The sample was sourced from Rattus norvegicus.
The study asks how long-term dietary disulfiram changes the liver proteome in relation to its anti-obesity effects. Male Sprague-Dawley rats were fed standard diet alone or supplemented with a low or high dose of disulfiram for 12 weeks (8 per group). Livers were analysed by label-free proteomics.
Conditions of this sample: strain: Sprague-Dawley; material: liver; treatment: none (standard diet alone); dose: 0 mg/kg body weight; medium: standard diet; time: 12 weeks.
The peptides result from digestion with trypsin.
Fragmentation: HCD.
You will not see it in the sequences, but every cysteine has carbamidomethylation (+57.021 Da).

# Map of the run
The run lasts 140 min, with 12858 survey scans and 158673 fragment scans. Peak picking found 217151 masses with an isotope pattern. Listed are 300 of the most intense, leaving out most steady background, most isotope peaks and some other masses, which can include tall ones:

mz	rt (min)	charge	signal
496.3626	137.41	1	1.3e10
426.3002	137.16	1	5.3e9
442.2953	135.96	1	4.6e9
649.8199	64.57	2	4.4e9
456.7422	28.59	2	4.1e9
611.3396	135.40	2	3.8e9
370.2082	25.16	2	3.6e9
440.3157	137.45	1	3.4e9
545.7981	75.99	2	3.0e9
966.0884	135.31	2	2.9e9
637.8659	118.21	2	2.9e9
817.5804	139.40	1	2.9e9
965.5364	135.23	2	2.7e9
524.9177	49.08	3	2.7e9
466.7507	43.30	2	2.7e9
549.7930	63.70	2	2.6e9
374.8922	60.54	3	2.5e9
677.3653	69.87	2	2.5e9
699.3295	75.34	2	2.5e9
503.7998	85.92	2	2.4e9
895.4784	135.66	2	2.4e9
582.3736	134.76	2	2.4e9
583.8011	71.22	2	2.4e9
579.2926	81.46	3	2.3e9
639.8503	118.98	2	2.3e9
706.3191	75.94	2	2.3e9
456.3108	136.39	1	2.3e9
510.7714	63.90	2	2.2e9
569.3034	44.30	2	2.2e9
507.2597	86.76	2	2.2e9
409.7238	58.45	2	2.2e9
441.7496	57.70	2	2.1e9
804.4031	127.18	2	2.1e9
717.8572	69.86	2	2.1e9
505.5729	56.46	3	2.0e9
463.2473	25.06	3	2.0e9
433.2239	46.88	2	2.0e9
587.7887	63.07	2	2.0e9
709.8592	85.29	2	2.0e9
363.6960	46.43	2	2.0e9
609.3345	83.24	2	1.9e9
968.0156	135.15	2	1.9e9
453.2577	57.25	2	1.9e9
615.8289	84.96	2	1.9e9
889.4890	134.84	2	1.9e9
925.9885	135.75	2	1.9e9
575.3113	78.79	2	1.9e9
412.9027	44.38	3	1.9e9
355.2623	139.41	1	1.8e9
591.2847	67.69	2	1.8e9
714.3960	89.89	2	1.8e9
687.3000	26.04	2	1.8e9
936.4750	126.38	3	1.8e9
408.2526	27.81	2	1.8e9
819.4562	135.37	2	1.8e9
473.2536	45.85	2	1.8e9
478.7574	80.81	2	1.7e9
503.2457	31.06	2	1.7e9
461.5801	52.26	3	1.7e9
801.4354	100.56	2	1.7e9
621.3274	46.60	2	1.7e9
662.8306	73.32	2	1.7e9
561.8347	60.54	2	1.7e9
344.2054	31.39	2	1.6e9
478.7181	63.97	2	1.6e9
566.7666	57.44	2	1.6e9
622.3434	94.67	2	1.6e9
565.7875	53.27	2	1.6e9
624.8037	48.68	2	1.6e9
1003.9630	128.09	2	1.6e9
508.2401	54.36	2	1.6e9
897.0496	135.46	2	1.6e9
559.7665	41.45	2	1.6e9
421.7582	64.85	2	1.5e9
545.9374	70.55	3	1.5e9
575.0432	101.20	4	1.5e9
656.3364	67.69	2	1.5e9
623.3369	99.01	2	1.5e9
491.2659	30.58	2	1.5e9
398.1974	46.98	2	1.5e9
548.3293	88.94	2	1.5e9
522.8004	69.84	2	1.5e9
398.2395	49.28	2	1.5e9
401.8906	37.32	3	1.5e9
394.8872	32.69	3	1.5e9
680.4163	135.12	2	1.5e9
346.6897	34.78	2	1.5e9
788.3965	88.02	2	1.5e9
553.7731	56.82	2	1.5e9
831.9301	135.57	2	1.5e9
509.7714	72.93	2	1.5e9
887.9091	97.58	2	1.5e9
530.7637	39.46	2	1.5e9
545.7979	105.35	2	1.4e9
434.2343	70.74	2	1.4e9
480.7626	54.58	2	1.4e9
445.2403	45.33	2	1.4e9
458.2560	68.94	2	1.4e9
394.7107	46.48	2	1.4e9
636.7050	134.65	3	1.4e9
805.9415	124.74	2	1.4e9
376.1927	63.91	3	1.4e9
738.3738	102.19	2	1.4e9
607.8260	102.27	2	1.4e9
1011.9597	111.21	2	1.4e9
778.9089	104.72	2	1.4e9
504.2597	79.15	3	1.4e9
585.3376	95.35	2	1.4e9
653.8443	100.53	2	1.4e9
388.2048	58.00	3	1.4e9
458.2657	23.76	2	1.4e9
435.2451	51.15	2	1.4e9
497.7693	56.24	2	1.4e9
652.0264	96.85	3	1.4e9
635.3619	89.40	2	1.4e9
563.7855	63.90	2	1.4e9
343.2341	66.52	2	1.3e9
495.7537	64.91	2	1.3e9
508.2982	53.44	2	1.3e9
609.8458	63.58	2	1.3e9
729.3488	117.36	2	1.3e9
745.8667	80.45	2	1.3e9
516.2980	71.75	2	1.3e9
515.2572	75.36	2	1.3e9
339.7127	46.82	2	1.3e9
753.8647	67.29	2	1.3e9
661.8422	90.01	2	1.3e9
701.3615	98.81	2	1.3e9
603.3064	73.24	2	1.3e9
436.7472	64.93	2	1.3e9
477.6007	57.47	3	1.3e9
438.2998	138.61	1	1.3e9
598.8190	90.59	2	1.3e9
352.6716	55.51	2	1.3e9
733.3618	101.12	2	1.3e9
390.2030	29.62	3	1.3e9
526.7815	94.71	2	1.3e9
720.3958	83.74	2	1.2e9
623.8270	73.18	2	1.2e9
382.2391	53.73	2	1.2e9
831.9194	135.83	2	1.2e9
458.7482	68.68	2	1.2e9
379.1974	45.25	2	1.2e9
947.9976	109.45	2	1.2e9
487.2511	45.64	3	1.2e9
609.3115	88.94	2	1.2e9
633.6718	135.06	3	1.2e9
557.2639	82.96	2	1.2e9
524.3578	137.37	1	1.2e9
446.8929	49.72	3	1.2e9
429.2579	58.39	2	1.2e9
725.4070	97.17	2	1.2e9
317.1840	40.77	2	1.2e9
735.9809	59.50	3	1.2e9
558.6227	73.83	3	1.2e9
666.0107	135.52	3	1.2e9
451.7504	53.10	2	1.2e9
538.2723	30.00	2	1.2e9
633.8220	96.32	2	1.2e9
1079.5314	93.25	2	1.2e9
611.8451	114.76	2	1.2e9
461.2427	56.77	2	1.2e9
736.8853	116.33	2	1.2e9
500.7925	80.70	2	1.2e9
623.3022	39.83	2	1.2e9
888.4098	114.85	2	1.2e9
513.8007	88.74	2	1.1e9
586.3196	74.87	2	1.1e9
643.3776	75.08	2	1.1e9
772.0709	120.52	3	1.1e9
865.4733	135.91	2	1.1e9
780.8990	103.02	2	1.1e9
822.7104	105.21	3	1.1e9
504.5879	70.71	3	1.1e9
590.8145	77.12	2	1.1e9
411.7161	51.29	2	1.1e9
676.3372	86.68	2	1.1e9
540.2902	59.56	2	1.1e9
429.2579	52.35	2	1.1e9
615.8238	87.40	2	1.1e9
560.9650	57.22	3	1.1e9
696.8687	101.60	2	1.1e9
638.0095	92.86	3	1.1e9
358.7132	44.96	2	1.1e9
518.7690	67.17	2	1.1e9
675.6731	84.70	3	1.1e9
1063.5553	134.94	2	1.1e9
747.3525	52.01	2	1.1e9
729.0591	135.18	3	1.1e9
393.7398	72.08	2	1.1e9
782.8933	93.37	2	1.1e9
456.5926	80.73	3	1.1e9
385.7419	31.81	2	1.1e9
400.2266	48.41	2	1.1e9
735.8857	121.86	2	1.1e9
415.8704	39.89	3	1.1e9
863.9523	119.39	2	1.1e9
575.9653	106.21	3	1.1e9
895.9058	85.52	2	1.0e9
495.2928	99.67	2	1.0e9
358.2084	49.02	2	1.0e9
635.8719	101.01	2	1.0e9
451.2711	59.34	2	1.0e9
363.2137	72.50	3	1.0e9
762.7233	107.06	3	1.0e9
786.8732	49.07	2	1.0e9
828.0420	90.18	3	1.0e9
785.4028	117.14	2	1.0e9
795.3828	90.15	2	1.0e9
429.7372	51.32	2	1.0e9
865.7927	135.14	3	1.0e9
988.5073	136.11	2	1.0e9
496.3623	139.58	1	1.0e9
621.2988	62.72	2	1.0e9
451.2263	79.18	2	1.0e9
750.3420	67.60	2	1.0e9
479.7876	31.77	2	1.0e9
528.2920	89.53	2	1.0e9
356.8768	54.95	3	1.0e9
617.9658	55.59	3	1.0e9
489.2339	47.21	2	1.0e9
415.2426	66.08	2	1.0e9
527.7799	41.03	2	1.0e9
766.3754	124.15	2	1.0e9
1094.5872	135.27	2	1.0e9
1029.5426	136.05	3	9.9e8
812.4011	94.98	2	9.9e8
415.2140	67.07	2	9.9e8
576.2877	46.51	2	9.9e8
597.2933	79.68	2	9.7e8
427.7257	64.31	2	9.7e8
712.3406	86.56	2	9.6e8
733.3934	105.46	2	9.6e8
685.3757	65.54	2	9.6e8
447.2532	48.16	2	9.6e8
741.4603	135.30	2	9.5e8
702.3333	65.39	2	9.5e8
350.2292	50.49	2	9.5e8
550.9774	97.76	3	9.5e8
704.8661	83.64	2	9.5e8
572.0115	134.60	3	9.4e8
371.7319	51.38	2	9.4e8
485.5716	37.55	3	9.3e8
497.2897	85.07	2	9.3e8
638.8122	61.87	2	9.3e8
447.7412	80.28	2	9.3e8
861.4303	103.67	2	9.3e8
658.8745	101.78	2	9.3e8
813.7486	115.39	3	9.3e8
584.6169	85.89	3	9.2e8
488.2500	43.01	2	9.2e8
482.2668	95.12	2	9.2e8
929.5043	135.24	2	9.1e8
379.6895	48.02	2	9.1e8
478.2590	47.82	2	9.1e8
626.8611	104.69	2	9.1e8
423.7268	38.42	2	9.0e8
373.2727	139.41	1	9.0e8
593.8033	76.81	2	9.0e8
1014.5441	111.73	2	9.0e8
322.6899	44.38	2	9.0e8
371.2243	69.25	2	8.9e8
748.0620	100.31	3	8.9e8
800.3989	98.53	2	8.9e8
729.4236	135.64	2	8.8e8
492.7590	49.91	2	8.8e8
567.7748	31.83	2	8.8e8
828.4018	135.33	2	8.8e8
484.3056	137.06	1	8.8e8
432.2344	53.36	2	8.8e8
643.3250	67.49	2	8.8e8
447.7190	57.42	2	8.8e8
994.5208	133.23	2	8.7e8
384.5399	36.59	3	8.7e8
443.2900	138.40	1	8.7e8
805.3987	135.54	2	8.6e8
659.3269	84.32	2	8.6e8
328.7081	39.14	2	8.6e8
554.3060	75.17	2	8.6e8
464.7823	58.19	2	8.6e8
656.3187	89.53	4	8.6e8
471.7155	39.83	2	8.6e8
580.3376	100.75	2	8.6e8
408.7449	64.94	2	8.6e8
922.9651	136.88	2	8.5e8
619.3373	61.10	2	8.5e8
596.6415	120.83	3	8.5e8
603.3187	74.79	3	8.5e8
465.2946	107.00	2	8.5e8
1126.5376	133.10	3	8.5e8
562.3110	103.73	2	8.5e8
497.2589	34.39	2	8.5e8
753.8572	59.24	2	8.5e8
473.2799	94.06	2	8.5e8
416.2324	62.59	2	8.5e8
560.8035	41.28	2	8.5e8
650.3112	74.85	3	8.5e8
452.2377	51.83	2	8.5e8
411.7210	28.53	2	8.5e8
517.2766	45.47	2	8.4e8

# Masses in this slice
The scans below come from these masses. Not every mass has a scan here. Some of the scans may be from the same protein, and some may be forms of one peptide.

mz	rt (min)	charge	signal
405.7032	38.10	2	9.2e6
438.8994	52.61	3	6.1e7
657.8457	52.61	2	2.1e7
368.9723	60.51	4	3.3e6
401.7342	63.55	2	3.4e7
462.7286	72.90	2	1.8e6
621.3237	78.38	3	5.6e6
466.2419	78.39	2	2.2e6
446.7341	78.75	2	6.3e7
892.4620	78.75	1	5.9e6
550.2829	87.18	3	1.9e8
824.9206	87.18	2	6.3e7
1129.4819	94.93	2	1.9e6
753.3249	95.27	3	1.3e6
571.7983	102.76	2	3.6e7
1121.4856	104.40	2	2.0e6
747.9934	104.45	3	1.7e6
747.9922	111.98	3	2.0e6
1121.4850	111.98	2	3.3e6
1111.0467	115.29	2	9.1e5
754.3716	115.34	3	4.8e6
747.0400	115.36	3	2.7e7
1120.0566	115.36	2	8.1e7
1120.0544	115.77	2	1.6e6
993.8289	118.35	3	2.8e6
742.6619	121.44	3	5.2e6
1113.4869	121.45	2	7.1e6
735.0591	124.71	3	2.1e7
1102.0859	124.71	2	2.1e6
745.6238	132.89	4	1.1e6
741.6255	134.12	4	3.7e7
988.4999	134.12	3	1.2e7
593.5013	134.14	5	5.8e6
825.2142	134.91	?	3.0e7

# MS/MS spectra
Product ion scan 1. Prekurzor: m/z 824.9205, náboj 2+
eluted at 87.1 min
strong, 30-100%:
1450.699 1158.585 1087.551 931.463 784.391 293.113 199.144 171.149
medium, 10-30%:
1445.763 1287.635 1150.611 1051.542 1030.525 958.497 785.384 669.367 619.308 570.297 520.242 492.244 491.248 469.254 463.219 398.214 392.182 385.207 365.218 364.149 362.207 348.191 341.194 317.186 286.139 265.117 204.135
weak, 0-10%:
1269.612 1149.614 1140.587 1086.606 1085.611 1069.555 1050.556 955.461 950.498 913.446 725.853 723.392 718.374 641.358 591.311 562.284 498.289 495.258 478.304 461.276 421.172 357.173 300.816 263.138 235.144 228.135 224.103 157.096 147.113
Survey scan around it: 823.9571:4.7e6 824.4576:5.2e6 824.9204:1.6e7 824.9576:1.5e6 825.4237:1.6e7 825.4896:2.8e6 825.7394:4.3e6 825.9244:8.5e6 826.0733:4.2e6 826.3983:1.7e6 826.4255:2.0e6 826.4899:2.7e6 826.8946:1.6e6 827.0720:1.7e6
Ranking: {"VVYEAGVFDVTAGHGK": "99%"}
Source protein: Dihydropyrimidinase (Dpys, Q63150)
Peak assignments:
  147.11 y1
  157.10 int(GV)
  171.15 a2
  199.14 b2
  204.14 y2
  228.14 int(AGV)
  235.14 int(VY-CO)
  263.14 int(VY)
  265.12 int(YE-CO)
  293.11 int(YE)
  341.19 y3
  362.21 b3
  364.15 int(YEA)
  392.18 int(VYE)
  398.21 y4
  421.17 int(YEAG)
  463.22 int(VYEA)
  469.25 y5
  491.25 b4
  562.28 b5
  570.30 y6
  591.31 a6
  619.31 b6
  669.37 y7
  718.37 b7
  725.85 y14(2+)
  784.39 y8
  913.45 y9-H2O
  931.46 y9
  1030.53 y10
  1069.56 y11-H2O
  1087.55 y11
  1140.59 y12-H2O
  1158.59 y12
  1269.61 y13-H2O
  1287.64 y13
  1450.70 y14

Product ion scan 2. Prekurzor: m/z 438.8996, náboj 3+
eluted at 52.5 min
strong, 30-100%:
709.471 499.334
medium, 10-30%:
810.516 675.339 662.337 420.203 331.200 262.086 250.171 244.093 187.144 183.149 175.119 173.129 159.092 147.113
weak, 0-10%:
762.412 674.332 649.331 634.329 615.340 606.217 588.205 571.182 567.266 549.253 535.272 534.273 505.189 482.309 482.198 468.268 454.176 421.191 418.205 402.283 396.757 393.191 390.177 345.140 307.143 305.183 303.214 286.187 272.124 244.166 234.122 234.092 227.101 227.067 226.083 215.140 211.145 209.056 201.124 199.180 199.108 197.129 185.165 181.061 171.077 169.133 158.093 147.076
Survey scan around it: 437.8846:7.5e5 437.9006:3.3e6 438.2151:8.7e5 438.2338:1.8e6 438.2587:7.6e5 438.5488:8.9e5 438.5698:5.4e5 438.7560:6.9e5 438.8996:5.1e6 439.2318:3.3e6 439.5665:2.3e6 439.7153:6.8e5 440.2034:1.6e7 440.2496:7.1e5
Ranking: {"DQTCTPIPVKR": "99%"}
Source protein: Dihydropyrimidinase (Dpys, Q63150)
Peak assignments:
  158.09 y1-NH3
  169.13 int(PV-CO)
  175.12 y1
  183.15 int(PI-CO)
  197.13 int(PV)
  199.11 int(TP)
  211.15 int(PI)
  226.08 b2-H2O
  227.07 b2-NH3
  234.09 int(TC-CO)
  244.09 b2
  250.17 y4(2+)
  262.09 int(TC)
  286.19 y2-NH3
  303.21 y2
  345.14 b3
  396.76 y7-H2O(2+)
  402.28 y3
  482.31 y4-NH3
  499.33 y4
  588.21 b5-H2O
  606.22 b5
  709.47 y6
  810.52 y7

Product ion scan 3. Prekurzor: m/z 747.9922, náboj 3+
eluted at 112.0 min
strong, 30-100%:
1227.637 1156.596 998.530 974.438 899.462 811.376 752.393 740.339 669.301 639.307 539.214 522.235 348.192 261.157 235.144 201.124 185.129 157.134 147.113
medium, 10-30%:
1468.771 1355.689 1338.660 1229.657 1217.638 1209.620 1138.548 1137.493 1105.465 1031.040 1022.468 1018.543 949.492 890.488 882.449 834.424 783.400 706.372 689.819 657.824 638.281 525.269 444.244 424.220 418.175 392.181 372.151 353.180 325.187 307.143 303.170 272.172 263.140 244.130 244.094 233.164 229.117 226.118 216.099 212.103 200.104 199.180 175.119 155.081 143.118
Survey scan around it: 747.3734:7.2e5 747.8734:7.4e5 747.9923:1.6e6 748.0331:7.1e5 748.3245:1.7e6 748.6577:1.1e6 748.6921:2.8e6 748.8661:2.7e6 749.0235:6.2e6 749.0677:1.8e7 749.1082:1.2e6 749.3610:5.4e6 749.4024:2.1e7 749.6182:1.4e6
Ranking: {"DLYM[Oxidation]VQDQQMYAAFSQCK": "99%"}
Source protein: Dihydropyrimidinase (Dpys, Q63150)
Peak assignments:
  147.11 y1
  201.12 a2
  229.12 b2
  307.14 y2
  372.15 int(QDQ)
  392.18 b3
  418.18 y3-NH3
  522.24 y4
  539.21 b4
  638.28 b5
  669.30 y5
  740.34 y6
  811.38 y7
  974.44 y8
  1105.47 y9
  1137.49 b9

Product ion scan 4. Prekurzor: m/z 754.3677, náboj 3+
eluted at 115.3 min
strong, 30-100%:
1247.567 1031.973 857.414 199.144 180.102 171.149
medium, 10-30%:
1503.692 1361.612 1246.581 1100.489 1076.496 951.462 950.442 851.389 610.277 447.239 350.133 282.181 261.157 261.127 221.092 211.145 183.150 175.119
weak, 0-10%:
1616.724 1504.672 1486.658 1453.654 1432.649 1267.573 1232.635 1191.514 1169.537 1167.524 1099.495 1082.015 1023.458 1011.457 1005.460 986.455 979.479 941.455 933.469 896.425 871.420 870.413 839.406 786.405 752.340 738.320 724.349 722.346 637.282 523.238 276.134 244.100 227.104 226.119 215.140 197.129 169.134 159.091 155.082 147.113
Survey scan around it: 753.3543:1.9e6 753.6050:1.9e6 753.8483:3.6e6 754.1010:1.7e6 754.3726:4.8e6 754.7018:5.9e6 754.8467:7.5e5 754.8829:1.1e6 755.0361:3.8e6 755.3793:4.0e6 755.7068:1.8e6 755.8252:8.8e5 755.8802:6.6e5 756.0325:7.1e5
Ranking: no peptide assigned

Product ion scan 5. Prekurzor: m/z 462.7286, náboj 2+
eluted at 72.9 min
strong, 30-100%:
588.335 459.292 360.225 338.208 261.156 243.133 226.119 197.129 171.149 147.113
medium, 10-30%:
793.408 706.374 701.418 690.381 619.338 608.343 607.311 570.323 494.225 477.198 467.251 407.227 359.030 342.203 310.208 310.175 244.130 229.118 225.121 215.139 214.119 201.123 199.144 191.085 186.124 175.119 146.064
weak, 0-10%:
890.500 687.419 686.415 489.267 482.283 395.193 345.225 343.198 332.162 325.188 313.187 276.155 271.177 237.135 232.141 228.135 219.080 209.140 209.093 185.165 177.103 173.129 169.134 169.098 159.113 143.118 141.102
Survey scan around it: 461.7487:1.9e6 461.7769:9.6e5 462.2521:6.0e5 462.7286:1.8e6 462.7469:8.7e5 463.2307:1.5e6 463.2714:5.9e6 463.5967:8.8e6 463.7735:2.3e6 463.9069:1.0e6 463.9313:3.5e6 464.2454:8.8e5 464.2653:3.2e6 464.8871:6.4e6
Ranking: {"MSVIW[Dioxidation]EK": "40%"}
Source protein: Dihydropyrimidinase (Dpys, Q63150), if the peptide is right
Peak assignments:
  147.11 y1
  191.09 a2
  219.08 b2
  276.16 y2
  477.20 y3-NH3
  494.23 y3
  607.31 y4
  706.37 y5
  793.41 y6

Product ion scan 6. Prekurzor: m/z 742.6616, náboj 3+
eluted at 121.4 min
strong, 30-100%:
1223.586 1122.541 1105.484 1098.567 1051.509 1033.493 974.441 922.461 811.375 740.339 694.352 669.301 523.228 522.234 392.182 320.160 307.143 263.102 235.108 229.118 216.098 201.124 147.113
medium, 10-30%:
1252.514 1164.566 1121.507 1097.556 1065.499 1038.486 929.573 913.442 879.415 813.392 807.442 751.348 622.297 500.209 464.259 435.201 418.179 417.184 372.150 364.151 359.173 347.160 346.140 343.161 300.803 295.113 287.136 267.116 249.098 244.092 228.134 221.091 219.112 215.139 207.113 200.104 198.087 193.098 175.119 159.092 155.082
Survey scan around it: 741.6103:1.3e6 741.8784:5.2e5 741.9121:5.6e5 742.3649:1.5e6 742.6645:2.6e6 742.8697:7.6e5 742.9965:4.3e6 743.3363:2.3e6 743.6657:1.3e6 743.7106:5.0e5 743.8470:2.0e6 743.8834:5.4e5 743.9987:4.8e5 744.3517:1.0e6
Against scan 3, the neutral mass is about 15.99 Da lighter. Recurring here: scan 3's y1, y2, y4, y5, y6, y7, y8 and y9. Moved by the same mass: that scan's b5 to 622.30.
Ranking: {"DLYMVQDQQMYAAFSQCK": "99%"}
Source protein: Dihydropyrimidinase (Dpys, Q63150)
Peak assignments:
  147.11 y1
  198.09 int(SQ-H2O)
  201.12 a2
  207.11 int(YA-CO)
  216.10 int(SQ)
  219.11 int(AF)
  228.13 int(VQ)
  229.12 b2
  235.11 int(YA)
  244.09 int(QD)
  267.12 int(YM-CO)
  295.11 int(YM)
  307.14 y2
  343.16 int(VQD)
  359.17 int(MVQ)
  372.15 int(QDQ)
  392.18 b3
  418.18 y3-NH3
  435.20 y3
  500.21 int(QDQQ)
  522.23 y4
  622.30 b5
  669.30 y5
  740.34 y6
  811.38 y7
  974.44 y8
  1105.48 y9

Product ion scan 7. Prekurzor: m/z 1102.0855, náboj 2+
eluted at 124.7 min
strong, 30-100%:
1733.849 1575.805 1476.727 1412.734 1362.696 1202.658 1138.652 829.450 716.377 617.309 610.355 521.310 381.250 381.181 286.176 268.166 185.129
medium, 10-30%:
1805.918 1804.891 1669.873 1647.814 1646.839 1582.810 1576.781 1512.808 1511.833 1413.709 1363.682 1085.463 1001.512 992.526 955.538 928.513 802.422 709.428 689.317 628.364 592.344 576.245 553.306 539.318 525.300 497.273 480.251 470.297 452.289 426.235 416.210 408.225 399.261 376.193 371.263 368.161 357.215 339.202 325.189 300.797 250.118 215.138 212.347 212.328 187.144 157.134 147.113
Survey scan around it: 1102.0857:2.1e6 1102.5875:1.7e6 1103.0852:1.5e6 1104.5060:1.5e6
Ranking: {"AITIASAVNCPLYIVHVM[Oxidation]SK": "99%"}
Source protein: Dihydropyrimidinase (Dpys, Q63150)
Peak assignments:
  147.11 y1
  157.13 a2
  185.13 b2
  187.14 int(IT-CO)
  215.14 int(IT)
  268.17 b3-H2O
  286.18 b3
  371.26 a4
  381.18 y3
  381.25 b4-H2O
  399.26 b4
  452.29 b5-H2O
  470.30 b5
  480.25 y4
  539.32 b6-H2O
  553.31 y5-CH4SO
  610.36 b7-H2O
  617.31 y5
  628.36 b7
  709.43 b8-H2O
  716.38 y6
  829.45 y7
  992.53 y8
  1001.51 b10
  1202.66 y10
  1362.70 y11
  1412.73 y12-CH4SO
  1476.73 y12
  1575.81 y13
  1646.84 y14
  1669.87 y15-CH4SO
  1733.85 y15
  1804.89 y16

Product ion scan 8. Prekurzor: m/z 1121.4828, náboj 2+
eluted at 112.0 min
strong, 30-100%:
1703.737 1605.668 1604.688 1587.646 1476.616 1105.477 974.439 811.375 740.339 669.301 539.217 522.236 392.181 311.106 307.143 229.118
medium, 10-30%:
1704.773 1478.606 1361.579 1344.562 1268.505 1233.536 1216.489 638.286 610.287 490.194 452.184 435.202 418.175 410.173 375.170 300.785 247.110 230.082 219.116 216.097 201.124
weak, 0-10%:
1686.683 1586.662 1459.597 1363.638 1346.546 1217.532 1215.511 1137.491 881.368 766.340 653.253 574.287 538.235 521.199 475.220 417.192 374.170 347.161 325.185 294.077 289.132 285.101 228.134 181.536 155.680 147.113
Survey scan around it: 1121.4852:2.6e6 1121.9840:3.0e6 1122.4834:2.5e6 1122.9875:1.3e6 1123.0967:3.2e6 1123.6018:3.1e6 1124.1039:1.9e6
The same neutral mass as scan 3, in a different charge state and at about the same time. Recurring here: scan 3's y1, y2, y4, y5, y6, y7, y8 and y9.
Ranking: {"DLYM[Oxidation]VQDQQMYAAFSQCK": "99%"}
Source protein: Dihydropyrimidinase (Dpys, Q63150)
Peak assignments:
  147.11 y1
  201.12 a2
  216.10 int(SQ)
  219.12 int(M[Oxidation]V-CO)
  228.13 int(VQ)
  229.12 b2
  247.11 int(M[Oxidation]V)
  289.13 y2-H2O
  307.14 y2
  311.11 int(YM[Oxidation])
  374.17 b3-H2O
  375.17 int(M[Oxidation]VQ)
  392.18 b3
  410.17 int(YM[Oxidation]V)
  417.19 y3-H2O
  418.18 y3-NH3
  435.20 y3
  475.22 b4-CH4SO
  490.19 int(M[Oxidation]VQD)
  522.24 y4
  538.24 int(YM[Oxidation]VQ)
  539.22 b4
  574.29 b5-CH4SO
  610.29 a5
  638.29 b5
  669.30 y5
  740.34 y6
  766.34 b6
  811.38 y7
  881.37 b7
  974.44 y8
  1105.48 y9
  1137.49 b9
  1233.54 y10
  1344.56 y11-NH3
  1459.60 y12-NH3
  1476.62 y12
  1586.66 y13-H2O
  1587.65 y13-NH3
  1604.69 y13
  1703.74 y14

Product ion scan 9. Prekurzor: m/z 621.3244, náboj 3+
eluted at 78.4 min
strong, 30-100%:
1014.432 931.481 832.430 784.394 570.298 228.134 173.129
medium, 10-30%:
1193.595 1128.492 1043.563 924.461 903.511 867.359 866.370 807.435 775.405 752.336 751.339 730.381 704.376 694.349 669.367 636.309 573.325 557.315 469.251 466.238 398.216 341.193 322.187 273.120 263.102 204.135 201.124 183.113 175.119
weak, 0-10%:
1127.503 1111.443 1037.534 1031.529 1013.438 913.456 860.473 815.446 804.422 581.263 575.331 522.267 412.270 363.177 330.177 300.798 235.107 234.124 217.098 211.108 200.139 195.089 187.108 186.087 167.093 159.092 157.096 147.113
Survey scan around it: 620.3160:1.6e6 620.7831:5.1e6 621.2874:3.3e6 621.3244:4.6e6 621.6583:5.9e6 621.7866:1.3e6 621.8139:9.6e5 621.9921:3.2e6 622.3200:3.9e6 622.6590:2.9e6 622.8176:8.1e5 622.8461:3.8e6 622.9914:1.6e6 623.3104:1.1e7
Relative to scan 1, the neutral mass is about 213.12 Da heavier. The peaks in common include that scan's y1, y2, y3, y4, y5, y6, y7 and y8. Shifted by that mass: that scan's b2 to 412.27 (b4 here), b3 to 575.33 (b5 here), b4 to 704.38 (b6 here), b5 to 775.41 (b7 here), b6 to 832.43 (b8 here).
Ranking: {"GRVVYEAGVFDVTAGHGK": "99%"}
Source protein: Dihydropyrimidinase (Dpys, Q63150)
Peak assignments:
  147.11 y1
  157.10 int(GV)
  167.09 int(GH-CO)
  173.13 int(VT-CO)
  183.11 int(VT-H2O)
  187.11 y2-NH3
  195.09 int(GH)
  201.12 int(VT)
  204.14 y2
  228.13 int(AGV)
  235.11 int(FD-CO)
  263.10 int(FD)
  341.19 y3
  398.22 y4
  412.27 b4
  466.24 y9(2+)
  469.25 y5
  557.32 b5-H2O
  570.30 y6
  575.33 b5
  669.37 y7
  704.38 b6
  775.41 b7
  784.39 y8
  832.43 b8
  913.46 y9-H2O
  931.48 p(2+)
  1193.60 b11

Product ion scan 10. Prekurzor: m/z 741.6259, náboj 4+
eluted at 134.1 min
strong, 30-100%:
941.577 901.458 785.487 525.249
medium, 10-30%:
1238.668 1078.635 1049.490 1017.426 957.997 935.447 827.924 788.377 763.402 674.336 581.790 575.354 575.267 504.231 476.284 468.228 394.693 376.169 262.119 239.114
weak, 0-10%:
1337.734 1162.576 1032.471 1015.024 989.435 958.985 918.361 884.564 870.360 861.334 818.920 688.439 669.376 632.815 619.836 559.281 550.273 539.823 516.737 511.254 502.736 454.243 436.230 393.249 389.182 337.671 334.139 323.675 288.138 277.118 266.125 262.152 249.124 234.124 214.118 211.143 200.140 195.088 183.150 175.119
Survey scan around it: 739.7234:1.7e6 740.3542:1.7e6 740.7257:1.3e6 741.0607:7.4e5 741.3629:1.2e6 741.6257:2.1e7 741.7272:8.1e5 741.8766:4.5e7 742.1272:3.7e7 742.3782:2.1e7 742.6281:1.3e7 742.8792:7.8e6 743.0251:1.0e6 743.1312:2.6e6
Ranking: {"THHQAVNFNIFEGMVCHGVPLVTISR": "99%"}
Source protein: Dihydropyrimidinase (Dpys, Q63150)
Peak assignments:
  175.12 y1
  183.15 int(PL-CO)
  195.09 int(HG)
  211.14 int(PL)
  214.12 int(VN)
  234.12 int(NF-CO)
  239.11 b2
  249.12 int(FE-CO)
  262.12 int(NF)
  262.15 y2
  266.13 int(HQ)
  277.12 int(FE)
  288.14 b5(2+)
  334.14 int(FEG)
  337.67 b6(2+)
  376.17 b3
  393.25 y7(2+)
  394.69 b7(2+)
  436.23 int(HQAV)
  468.23 b8(2+)
  476.28 y4
  504.23 b4
  516.74 b9-NH3(2+)
  525.25 b9(2+)
  539.82 y10(2+)
  575.27 b5
  575.35 y5
  581.79 b10(2+)
  619.84 y11(2+)
  669.38 y12(2+)
  674.34 b6
  688.44 y6
  763.40 y14(2+)
  785.49 y7
  788.38 b7
  818.92 y15-H2O(2+)
  827.92 y15(2+)
  884.56 y8
  901.46 y16(2+)
  935.45 b8
  941.58 y9
  958.00 y17(2+)
  1015.02 y18(2+)
  1032.47 b9-NH3
  1049.49 b9
  1078.64 y10
  1162.58 b10
  1238.67 y11
  1337.73 y12

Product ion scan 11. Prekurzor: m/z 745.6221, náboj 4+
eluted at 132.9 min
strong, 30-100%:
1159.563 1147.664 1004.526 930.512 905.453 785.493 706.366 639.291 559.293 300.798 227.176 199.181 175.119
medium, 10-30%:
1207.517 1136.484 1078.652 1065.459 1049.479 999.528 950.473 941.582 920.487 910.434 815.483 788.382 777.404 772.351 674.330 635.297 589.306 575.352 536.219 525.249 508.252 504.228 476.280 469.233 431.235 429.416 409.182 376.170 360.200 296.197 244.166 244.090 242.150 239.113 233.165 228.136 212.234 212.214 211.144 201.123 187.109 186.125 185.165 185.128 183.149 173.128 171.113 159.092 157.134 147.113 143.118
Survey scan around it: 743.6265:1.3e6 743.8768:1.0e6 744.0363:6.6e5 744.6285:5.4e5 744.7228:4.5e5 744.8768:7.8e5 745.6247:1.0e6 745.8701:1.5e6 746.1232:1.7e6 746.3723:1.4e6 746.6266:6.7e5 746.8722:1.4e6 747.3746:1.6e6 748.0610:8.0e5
Relative to scan 10, this peptide measures about 15.98 Da heavier. Recurring here: scan 10's b9, b9(2+), y1, y4, y5, y7, y9 and y10.
Ranking: {"THHQAVNFNIFEGM[Oxidation]VCHGVPLVTISR": "90%"}
Source protein: Dihydropyrimidinase (Dpys, Q63150)
Peak assignments:
  175.12 y1
  239.11 b2
  376.17 b3
  476.28 y4
  504.23 b4
  525.25 b9(2+)
  575.35 y5
  674.33 b6
  785.49 y7
  788.38 b7
  941.58 y9
  1049.48 b9
  1078.65 y10

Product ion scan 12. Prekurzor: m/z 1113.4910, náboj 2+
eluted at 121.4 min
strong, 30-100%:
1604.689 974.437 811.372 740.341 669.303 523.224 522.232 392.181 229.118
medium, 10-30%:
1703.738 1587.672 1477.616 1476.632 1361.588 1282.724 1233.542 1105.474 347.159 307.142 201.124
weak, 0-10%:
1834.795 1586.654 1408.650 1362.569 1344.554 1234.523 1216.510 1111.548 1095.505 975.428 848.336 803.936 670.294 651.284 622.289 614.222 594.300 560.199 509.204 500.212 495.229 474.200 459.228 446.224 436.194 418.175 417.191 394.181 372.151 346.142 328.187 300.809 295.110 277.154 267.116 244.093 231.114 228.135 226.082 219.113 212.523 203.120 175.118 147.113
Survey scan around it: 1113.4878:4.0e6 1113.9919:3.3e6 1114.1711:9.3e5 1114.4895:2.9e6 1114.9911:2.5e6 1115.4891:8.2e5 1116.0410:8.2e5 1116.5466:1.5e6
Same neutral mass as scan 6, in a different charge state and at about the same time. Recurring here: scan 6's y1, y2, y4, y5, y6, y7, y8 and y9.
Ranking: {"DLYMVQDQQMYAAFSQCK": "99%"}
Source protein: Dihydropyrimidinase (Dpys, Q63150)
Peak assignments:
  147.11 y1
  201.12 a2
  203.12 int(MV-CO)
  219.11 int(AF)
  228.14 int(VQ)
  229.12 b2
  231.11 int(MV)
  244.09 int(QD)
  267.12 int(YM-CO)
  277.15 int(LY)
  295.11 int(YM)
  307.14 y2
  372.15 int(QDQ)
  392.18 b3
  394.18 int(YMV)
  417.19 y3-H2O
  418.18 y3-NH3
  474.20 int(MVQD)
  495.23 a4
  500.21 int(QDQQ)
  522.23 y4
  523.22 b4
  622.29 b5
  651.28 y5-H2O
  669.30 y5
  740.34 y6
  811.37 y7
  848.34 b7-NH3
  974.44 y8
  975.43 b8-H2O
  1105.47 y9
  1216.51 y10-NH3
  1233.54 y10
  1234.52 b10-H2O
  1344.55 y11-NH3
  1361.59 y11
  1476.63 y12
  1586.65 y13-H2O
  1587.67 y13-NH3
  1604.69 y13
  1703.74 y14
  1834.80 y15

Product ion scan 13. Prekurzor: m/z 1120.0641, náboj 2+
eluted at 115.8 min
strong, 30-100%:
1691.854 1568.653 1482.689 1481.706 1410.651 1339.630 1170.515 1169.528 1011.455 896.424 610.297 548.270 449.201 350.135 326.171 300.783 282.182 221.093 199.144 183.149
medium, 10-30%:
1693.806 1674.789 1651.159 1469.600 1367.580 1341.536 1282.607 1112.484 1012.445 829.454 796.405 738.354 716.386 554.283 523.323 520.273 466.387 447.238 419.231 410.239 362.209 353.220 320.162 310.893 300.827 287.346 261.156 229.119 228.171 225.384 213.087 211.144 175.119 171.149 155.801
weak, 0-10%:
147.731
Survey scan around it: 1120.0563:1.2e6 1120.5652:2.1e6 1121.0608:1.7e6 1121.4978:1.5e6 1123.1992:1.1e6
Ranking: {"VVYGEPIAAGLGTDGTQYWNK": "90%"}
Source protein: Dihydropyrimidinase (Dpys, Q63150)
Peak assignments:
  171.15 a2
  183.15 int(PI-CO)
  199.14 b2
  211.14 int(PI)
  221.09 int(YG)
  261.16 y2
  282.18 int(PIA)
  320.16 int(VYG)
  350.14 int(YGE)
  353.22 int(PIAA)
  362.21 b3
  410.24 int(PIAAG)
  419.23 b4
  447.24 y3
  449.20 int(VYGE)
  523.32 int(PIAAGL)
  548.27 b5
  610.30 y4
  738.35 y5
  829.45 b8
  896.42 y7
  1011.46 y8
  1112.48 y9
  1169.53 y10
  1282.61 y11
  1339.63 y12
  1410.65 y13
  1481.71 y14
  1674.79 y16-NH3
  1691.85 y16

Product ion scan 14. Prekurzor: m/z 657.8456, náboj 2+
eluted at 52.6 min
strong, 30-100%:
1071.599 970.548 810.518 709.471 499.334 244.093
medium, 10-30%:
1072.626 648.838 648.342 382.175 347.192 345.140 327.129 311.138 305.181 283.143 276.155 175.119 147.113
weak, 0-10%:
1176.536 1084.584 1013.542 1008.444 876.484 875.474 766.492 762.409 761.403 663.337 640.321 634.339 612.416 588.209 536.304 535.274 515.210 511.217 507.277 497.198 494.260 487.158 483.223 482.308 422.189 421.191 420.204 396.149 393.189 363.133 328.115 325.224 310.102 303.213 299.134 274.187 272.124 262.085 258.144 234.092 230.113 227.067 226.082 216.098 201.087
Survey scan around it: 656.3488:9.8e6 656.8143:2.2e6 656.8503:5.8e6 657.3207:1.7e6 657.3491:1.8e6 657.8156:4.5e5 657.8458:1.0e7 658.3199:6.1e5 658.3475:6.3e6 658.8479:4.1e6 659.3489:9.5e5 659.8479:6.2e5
The same neutral mass as scan 2, in a different charge state and at about the same time. The peaks in common include scan 2's b2, b3, y1, y2, y4, y6 and y7.
Ranking: {"DQTCTPIPVKR": "99%"}
Source protein: Dihydropyrimidinase (Dpys, Q63150)
Peak assignments:
  175.12 y1
  216.10 a2
  226.08 b2-H2O
  227.07 b2-NH3
  230.11 int(QT)
  234.09 int(TC-CO)
  244.09 b2
  262.09 int(TC)
  303.21 y2
  325.22 int(PVK)
  327.13 b3-H2O
  328.12 b3-NH3
  345.14 b3
  363.13 int(TCT)
  482.31 y4-NH3
  487.16 b4-H2O
  499.33 y4
  536.30 y9(2+)
  588.21 b5-H2O
  612.42 y5
  648.84 p-H2O(2+)
  709.47 y6
  810.52 y7
  970.55 y8
  1071.60 y9

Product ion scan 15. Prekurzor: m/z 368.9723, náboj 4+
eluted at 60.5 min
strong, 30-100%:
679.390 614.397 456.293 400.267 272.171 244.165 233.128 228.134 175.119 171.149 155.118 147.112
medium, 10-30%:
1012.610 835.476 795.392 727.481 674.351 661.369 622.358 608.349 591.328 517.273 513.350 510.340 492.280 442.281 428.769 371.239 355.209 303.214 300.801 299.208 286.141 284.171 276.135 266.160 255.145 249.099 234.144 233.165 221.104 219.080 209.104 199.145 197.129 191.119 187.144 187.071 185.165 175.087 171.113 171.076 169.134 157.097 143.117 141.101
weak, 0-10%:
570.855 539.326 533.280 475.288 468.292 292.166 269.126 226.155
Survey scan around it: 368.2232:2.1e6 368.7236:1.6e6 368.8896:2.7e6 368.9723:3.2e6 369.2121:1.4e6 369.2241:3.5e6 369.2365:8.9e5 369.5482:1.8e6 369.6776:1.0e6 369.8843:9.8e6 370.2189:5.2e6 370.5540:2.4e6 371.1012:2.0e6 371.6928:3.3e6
Ranking: {"APYKGEVITLKPR with an M+1 precursor": "99%"}
Source protein: Dihydropyrimidinase (Dpys, Q63150)
Peak assignments:
  141.10 a2
  175.12 y1
  255.15 y2-NH3
  272.17 y2
  286.14 int(GEV)
  400.27 y3
  513.35 y4
  517.27 b5
  570.86 y10(2+)
  614.40 y5
  674.35 int(PYKGEV)
  727.48 y6
  1012.61 y9

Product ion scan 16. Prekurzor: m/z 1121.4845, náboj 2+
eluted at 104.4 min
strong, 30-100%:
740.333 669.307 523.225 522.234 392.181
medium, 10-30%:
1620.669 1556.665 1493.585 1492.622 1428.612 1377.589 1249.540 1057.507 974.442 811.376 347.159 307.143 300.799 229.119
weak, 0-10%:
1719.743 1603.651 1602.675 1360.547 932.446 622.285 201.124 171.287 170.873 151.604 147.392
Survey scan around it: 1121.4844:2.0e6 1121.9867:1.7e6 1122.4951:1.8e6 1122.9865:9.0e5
Same neutral mass as scan 3, in a different charge state, but 8 min earlier. A modification may sit on another residue here, which would move the fragments between the two sites. Shared peaks include scan 3's b2, b3, y2, y4, y5, y6, y7 and y8.
Ranking: {"DLYMVQDQQM[Oxidation]YAAFSQCK": "99%"}
Source protein: Dihydropyrimidinase (Dpys, Q63150)
Peak assignments:
  201.12 a2
  229.12 b2
  307.14 y2
  392.18 b3
  522.23 y4
  523.23 b4
  622.29 b5
  669.31 y5
  740.33 y6
  811.38 y7
  974.44 y8
  1249.54 y10
  1360.55 y11-NH3
  1377.59 y11
  1428.61 y12-CH4SO
  1492.62 y12
  1602.68 y13-H2O
  1603.65 y13-NH3
  1620.67 y13
  1719.74 y14

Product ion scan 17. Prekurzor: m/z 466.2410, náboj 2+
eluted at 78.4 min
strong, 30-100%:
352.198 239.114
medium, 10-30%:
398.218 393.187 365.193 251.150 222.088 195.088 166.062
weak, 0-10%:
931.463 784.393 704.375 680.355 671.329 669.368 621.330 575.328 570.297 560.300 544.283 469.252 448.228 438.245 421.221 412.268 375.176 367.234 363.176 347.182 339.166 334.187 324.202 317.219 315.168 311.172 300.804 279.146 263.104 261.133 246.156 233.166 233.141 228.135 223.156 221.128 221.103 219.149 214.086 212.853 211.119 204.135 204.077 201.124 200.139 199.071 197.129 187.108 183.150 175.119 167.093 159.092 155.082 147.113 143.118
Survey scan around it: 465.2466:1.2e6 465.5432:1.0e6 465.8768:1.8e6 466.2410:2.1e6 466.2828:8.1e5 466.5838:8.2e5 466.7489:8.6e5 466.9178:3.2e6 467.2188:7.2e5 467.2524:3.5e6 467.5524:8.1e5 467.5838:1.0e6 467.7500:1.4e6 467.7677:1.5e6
Against scan 1, the neutral mass is about 717.36 Da lighter. The peaks in common include scan 1's y1, y2, y4, y5, y6, y7 and y8.
Ranking: {"FDVTAGHGK": "85%"}
Source protein: Dihydropyrimidinase (Dpys, Q63150)
Peak assignments:
  147.11 y1
  187.11 y2-NH3
  204.14 y2
  263.10 b2
  393.19 b8(2+)
  398.22 y4
  469.25 y5
  570.30 y6
  669.37 y7
  784.39 y8
  931.46 p

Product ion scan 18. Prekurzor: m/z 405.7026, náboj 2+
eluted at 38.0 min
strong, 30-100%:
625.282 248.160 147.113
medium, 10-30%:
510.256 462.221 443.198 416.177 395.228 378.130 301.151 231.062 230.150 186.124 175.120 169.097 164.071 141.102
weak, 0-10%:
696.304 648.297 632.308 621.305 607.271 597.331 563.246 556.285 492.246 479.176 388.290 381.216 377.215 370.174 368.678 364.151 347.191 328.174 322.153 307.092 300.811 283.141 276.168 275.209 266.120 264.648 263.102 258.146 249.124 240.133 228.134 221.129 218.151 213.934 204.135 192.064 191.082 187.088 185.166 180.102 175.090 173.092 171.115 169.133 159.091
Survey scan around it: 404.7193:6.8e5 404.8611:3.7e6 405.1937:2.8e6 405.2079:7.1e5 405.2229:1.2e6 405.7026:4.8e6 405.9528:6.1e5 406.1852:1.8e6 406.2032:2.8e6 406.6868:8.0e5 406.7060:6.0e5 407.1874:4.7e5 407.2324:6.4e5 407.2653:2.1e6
Ranking: {"GKDDFTK": "98%"}
Source protein: Dihydropyrimidinase (Dpys, Q63150)
Peak assignments:
  147.11 y1
  169.10 b2-NH3
  186.12 b2
  221.13 int(FT-CO)
  230.15 y2-H2O
  231.06 int(DD)
  248.16 y2
  249.12 int(FT)
  263.10 int(DF)
  283.14 b3-H2O
  301.15 b3
  364.15 int(DFT)
  368.68 y6-NH3(2+)
  377.22 y3-H2O
  378.13 int(DDF)
  395.23 y3
  416.18 b4
  479.18 int(DDFT)
  492.25 y4-H2O
  510.26 y4
  563.25 b5
  607.27 y5-H2O
  625.28 y5

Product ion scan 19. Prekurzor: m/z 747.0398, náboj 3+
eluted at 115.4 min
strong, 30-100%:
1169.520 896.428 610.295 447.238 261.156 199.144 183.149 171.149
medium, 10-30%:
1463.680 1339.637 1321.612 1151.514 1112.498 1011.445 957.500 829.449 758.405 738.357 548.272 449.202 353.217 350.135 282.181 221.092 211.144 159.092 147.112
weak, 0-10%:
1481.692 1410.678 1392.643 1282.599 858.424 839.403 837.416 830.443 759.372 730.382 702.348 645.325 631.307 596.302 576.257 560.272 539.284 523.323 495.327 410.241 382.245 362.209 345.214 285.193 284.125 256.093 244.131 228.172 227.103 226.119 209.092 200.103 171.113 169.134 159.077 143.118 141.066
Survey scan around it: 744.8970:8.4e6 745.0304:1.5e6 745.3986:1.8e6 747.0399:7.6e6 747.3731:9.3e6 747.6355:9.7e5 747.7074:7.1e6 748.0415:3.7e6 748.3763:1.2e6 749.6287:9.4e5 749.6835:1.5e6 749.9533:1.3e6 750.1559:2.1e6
Same neutral mass as scan 13, at another charge and at about the same time. The peaks in common include that scan's y7, y8, y9, y10, y11, y12, y13 and y14.
Ranking: {"VVYGEPIAAGLGTDGTQYWNK": "99%"}
Source protein: Dihydropyrimidinase (Dpys, Q63150)
Peak assignments:
  141.07 int(GT-H2O)
  143.12 int(GL-CO)
  147.11 y1
  159.08 int(GT)
  159.09 Imm-W
  171.11 int(GL)
  171.15 a2
  183.15 int(PI-CO)
  199.14 b2
  200.10 int(AAG)
  209.09 int(EP-H2O)
  211.14 int(PI)
  221.09 int(YG)
  227.10 int(EP)
  244.13 y2-NH3
  261.16 y2
  282.18 int(PIA)
  284.13 int(GEP)
  350.14 int(YGE)
  353.22 int(PIAA)
  362.21 b3
  410.24 int(PIAAG)
  447.24 y3
  449.20 int(VYGE)
  523.32 int(PIAAGL)
  548.27 b5
  576.26 y10-H2O(2+)
  610.30 y4
  645.33 b6
  738.36 y5
  758.41 b7
  829.45 b8
  837.42 y16-H2O(2+)
  839.40 y6
  896.43 y7
  957.50 b10
  1011.45 y8
  1112.50 y9
  1151.51 y10-H2O
  1169.52 y10
  1282.60 y11
  1321.61 y12-H2O
  1339.64 y12
  1392.64 y13-H2O
  1410.68 y13
  1463.68 y14-H2O
  1481.69 y14

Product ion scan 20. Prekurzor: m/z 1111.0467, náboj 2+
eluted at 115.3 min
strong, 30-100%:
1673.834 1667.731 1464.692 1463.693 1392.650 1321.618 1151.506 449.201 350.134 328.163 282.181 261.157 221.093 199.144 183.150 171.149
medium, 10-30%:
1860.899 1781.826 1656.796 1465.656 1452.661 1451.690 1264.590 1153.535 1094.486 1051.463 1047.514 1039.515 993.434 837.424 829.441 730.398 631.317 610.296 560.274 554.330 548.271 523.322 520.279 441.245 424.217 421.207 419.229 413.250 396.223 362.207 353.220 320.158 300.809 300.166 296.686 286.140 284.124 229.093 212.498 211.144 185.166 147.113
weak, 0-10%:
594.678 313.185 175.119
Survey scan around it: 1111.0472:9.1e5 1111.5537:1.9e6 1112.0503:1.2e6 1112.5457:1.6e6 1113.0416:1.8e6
Against scan 19, the neutral mass is about 18.02 Da lighter. Shared peaks include scan 19's b2, b3, b5, b8, y1, y2 and y4. Moved by the same mass: scan 19's y8 to 993.43, y9 to 1094.49, y10 to 1151.51, y11 to 1264.59, y12 to 1321.62.
Ranking: {"VVYGEPIAAGLGTD[Dehydrated]GTQYWNK": "50%", "VVYGEPIAAGLGTDGT[Dehydrated]QYWNK": "30%", "VVYGEPIAAGLGT[Dehydrated]DGTQYWNK": "5%"}
Localization is not certain.
Source protein: Dihydropyrimidinase (Dpys, Q63150)
Peak assignments (first sequence):
  147.11 y1
  171.15 a2
  183.15 int(PI-CO)
  199.14 b2
  211.14 int(PI)
  221.09 int(YG)
  261.16 y2
  282.18 int(PIA)
  284.12 int(GEP)
  313.19 int(IAAG)
  320.16 int(VYG)
  350.13 int(YGE)
  353.22 int(PIAA)
  362.21 b3
  419.23 b4
  449.20 int(VYGE)
  520.28 a5
  523.32 int(PIAAGL)
  548.27 b5
  610.30 y4
  829.44 b8
  837.42 y16(2+)
  993.43 y8
  1094.49 y9
  1151.51 y10
  1264.59 y11
  1321.62 y12
  1392.65 y13
  1463.69 y14
  1464.69 y14 M+1
  1656.80 y16-NH3
  1673.83 y16

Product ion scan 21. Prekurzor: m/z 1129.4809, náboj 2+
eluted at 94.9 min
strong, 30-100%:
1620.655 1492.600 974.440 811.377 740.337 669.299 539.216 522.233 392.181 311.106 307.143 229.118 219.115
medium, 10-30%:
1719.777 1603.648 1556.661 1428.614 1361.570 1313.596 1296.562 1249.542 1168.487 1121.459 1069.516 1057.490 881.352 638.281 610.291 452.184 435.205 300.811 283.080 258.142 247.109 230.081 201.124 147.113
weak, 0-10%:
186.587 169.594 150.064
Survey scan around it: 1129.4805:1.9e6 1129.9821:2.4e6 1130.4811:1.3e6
Relative to scan 3, the neutral mass is about 15.99 Da heavier. Shared peaks include scan 3's b5, y1, y2, y4, y5, y6, y7 and y8. Shifted by that mass: scan 3's y9 to 1121.46.
Ranking: {"DLYM[Oxidation]VQDQQM[Oxidation]YAAFSQCK": "99%"}
Source protein: Dihydropyrimidinase (Dpys, Q63150)
Peak assignments:
  147.11 y1
  201.12 a2
  219.12 int(M[Oxidation]V-CO)
  229.12 b2
  247.11 int(M[Oxidation]V)
  307.14 y2
  311.11 int(YM[Oxidation])
  392.18 b3
  435.21 y3
  522.23 y4
  539.22 b4
  610.29 a5
  638.28 b5
  669.30 y5
  740.34 y6
  811.38 y7
  974.44 y8
  1121.46 y9
  1249.54 y10
  1313.60 y11-CH4SO
  1428.61 y12-CH4SO
  1492.60 y12
  1603.65 y13-NH3
  1620.66 y13
  1719.78 y14

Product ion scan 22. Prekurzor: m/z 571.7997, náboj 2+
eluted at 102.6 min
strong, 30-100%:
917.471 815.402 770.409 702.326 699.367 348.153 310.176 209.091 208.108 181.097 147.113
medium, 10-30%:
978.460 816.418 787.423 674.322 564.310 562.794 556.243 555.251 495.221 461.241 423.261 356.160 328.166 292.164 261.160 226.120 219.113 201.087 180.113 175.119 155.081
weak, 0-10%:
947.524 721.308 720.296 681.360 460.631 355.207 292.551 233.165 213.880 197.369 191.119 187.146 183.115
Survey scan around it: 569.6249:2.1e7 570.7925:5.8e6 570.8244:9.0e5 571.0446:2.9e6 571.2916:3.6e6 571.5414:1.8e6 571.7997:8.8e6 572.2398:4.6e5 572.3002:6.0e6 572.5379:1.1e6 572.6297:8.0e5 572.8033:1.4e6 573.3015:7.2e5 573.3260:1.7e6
Ranking: {"QPFAEFIYK": "99%"}
Source protein: Dihydropyrimidinase (Dpys, Q63150)
Peak assignments:
  147.11 y1
  191.12 int(FA-CO)
  201.09 int(AE)
  208.11 b2-H2O
  209.09 b2-NH3
  219.11 int(FA)
  226.12 b2
  233.17 int(FI-CO)
  261.16 int(FI)
  292.16 y2-H2O
  310.18 y2
  348.15 int(FAE)
  356.16 b3-NH3
  423.26 y3
  461.24 int(AEFI)
  495.22 int(FAEF)
  555.25 b5-H2O
  556.24 b5-NH3
  562.79 p-H2O(2+)
  681.36 y5-H2O
  699.37 y5
  702.33 b6-H2O
  770.41 y6
  815.40 b7-H2O
  917.47 y7

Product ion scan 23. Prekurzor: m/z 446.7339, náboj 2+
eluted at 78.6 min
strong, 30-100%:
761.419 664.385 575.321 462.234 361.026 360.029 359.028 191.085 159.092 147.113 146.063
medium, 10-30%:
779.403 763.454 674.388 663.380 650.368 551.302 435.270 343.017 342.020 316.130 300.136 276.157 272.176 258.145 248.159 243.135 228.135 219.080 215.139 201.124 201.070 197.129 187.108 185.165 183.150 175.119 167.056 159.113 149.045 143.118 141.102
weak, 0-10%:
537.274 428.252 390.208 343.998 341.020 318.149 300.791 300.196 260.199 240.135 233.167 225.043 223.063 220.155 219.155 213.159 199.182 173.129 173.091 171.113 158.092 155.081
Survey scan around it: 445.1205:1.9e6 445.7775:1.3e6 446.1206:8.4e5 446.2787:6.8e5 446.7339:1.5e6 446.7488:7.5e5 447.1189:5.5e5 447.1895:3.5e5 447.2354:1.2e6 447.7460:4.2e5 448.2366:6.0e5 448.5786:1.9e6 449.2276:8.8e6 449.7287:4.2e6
Ranking: {"MSVIWEK": "99%"}
Source protein: Dihydropyrimidinase (Dpys, Q63150)
Peak assignments:
  147.11 y1
  159.09 Imm-W
  191.09 a2
  201.07 b2-H2O
  219.08 b2
  258.15 y2-H2O
  276.16 y2
  300.14 b3-H2O
  318.15 b3
  462.23 y3
  575.32 y4
  674.39 y5
  761.42 y6

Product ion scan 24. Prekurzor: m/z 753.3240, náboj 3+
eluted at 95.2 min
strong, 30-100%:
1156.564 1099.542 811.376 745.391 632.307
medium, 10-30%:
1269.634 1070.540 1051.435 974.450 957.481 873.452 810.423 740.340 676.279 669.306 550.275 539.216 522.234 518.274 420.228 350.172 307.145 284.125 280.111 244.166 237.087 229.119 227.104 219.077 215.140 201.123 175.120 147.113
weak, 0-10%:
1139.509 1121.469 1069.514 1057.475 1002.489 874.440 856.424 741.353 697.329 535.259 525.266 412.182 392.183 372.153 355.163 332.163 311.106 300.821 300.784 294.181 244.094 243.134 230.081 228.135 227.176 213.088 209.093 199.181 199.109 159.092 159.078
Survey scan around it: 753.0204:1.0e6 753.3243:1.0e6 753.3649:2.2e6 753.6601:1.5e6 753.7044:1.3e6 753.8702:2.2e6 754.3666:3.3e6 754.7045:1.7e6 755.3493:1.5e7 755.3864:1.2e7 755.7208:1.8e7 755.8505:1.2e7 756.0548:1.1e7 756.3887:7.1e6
Same neutral mass as scan 21, at another charge and at about the same time. Recurring here: that scan's y1, y2, y4, y5, y6, y7, y8 and y9.
Ranking: {"DLYM[Oxidation]VQDQQM[Oxidation]YAAFSQCK": "99%"}
Source protein: Dihydropyrimidinase (Dpys, Q63150)
Peak assignments:
  147.11 y1
  201.12 a2
  229.12 b2
  307.15 y2
  372.15 int(QDQ)
  392.18 b3
  522.23 y4
  539.22 b4
  669.31 y5
  740.34 y6
  811.38 y7
  974.45 y8
  1057.48 y9-CH4SO
  1121.47 y9

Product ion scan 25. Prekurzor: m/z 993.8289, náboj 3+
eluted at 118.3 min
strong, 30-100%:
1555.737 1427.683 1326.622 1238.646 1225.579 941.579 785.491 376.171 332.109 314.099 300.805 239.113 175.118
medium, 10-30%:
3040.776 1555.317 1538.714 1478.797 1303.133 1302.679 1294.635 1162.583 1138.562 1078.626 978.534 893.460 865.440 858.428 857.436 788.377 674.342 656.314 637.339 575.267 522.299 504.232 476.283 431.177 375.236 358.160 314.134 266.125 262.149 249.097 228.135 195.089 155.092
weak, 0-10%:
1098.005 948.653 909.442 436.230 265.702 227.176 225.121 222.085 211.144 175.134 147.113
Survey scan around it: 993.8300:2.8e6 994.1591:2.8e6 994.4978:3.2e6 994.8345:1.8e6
The same neutral mass as scan 11, in a different charge state, but 15 min earlier. Shared peaks include that scan's b3, b4, b6, b7, y1, y4, y7 and y9.
Ranking: {"THHQAVNFNIFEGM[Oxidation]VCHGVPLVTISR": "99%"}
Source protein: Dihydropyrimidinase (Dpys, Q63150)
Peak assignments:
  175.12 y1
  195.09 int(HG)
  211.14 int(PL)
  228.14 int(NI)
  239.11 b2
  262.15 y2
  266.13 int(HQ)
  358.16 b3-H2O
  375.24 y3
  376.17 b3
  436.23 int(HQAV)
  476.28 y4
  504.23 b4
  575.27 b5
  656.31 b6-H2O
  674.34 b6
  785.49 y7
  788.38 b7
  909.44 y16(2+)
  941.58 y9
  1078.63 y10
  1098.01 b19(2+)
  1162.58 b10
  1238.65 y11
  1294.64 b23-NH3(2+)
  1302.68 y23(2+)
  1303.13 b23(2+)

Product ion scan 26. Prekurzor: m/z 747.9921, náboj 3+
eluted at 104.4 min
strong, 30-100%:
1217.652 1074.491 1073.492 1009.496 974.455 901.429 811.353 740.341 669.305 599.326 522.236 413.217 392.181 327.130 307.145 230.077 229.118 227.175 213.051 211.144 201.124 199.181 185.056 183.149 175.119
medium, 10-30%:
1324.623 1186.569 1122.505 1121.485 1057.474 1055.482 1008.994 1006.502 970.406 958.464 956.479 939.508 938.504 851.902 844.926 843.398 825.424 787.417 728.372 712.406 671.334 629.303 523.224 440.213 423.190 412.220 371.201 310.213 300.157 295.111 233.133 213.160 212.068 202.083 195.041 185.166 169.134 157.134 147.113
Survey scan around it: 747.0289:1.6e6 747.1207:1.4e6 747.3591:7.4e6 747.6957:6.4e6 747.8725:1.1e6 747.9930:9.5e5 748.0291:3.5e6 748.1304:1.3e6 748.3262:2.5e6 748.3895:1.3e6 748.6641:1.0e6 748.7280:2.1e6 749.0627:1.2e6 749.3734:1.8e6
The same neutral mass as scan 16, in a different charge state and at about the same time. The peaks in common include that scan's b2, b3, b4, y2, y4, y5, y6 and y8.
Ranking: {"DLYMVQDQQM[Oxidation]YAAFSQCK": "99%"}
Source protein: Dihydropyrimidinase (Dpys, Q63150)
Peak assignments:
  147.11 y1
  201.12 a2
  229.12 b2
  307.15 y2
  392.18 b3
  522.24 y4
  523.22 b4
  669.31 y5
  740.34 y6
  974.46 y8
  1057.47 y9-CH4SO
  1121.49 b9

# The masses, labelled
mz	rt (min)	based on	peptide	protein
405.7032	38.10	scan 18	GKDDFTK	Dpys
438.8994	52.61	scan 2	DQTCTPIPVKR	Dpys
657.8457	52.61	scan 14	DQTCTPIPVKR	Dpys
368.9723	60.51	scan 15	APYKGEVITLKPR with an M+1 precursor	Dpys
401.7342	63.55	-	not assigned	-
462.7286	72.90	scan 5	MSVIW[Dioxidation]EK (only a guess)	Dpys, if the peptide is right
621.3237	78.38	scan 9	GRVVYEAGVFDVTAGHGK	Dpys
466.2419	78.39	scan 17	FDVTAGHGK	Dpys
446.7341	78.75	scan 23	MSVIWEK	Dpys
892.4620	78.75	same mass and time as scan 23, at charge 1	MSVIWEK	Dpys
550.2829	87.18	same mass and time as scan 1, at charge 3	VVYEAGVFDVTAGHGK	Dpys
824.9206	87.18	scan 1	VVYEAGVFDVTAGHGK	Dpys
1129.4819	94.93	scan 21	DLYM[Oxidation]VQDQQM[Oxidation]YAAFSQCK	Dpys
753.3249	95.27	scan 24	DLYM[Oxidation]VQDQQM[Oxidation]YAAFSQCK	Dpys
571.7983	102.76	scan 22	QPFAEFIYK	Dpys
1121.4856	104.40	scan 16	DLYMVQDQQM[Oxidation]YAAFSQCK	Dpys
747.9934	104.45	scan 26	DLYMVQDQQM[Oxidation]YAAFSQCK	Dpys
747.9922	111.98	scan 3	DLYM[Oxidation]VQDQQMYAAFSQCK	Dpys
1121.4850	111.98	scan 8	DLYM[Oxidation]VQDQQMYAAFSQCK	Dpys
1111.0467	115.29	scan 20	VVYGEPIAAGLGTD[Dehydrated]GTQYWNK (site uncertain)	Dpys
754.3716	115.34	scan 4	not assigned	-
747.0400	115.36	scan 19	VVYGEPIAAGLGTDGTQYWNK	Dpys
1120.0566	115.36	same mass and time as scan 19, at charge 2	VVYGEPIAAGLGTDGTQYWNK	Dpys
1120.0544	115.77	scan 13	VVYGEPIAAGLGTDGTQYWNK	Dpys
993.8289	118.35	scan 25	THHQAVNFNIFEGM[Oxidation]VCHGVPLVTISR	Dpys
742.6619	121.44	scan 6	DLYMVQDQQMYAAFSQCK	Dpys
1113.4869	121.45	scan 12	DLYMVQDQQMYAAFSQCK	Dpys
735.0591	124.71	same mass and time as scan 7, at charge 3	AITIASAVNCPLYIVHVM[Oxidation]SK	Dpys
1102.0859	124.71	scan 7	AITIASAVNCPLYIVHVM[Oxidation]SK	Dpys
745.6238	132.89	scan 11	THHQAVNFNIFEGM[Oxidation]VCHGVPLVTISR	Dpys
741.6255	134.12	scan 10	THHQAVNFNIFEGMVCHGVPLVTISR	Dpys
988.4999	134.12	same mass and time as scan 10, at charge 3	THHQAVNFNIFEGMVCHGVPLVTISR	Dpys
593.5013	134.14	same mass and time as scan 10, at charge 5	THHQAVNFNIFEGMVCHGVPLVTISR	Dpys
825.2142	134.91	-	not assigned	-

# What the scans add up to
- Scans 1, 2, 3, 6, 7, 8, 9, 10, 11, 12, 13, 14, 15, 16, 17, 18, 19, 20, 21, 22, 23, 24, 25 and 26: 12 peptides of Dihydropyrimidinase (Dpys, Q63150). These scans cover residues 166-183, 233-252, 267-287, 338-344, 356-362, 418-461, 466-474 and 480-503 of its 519 residues. Scan 5 may belong here too.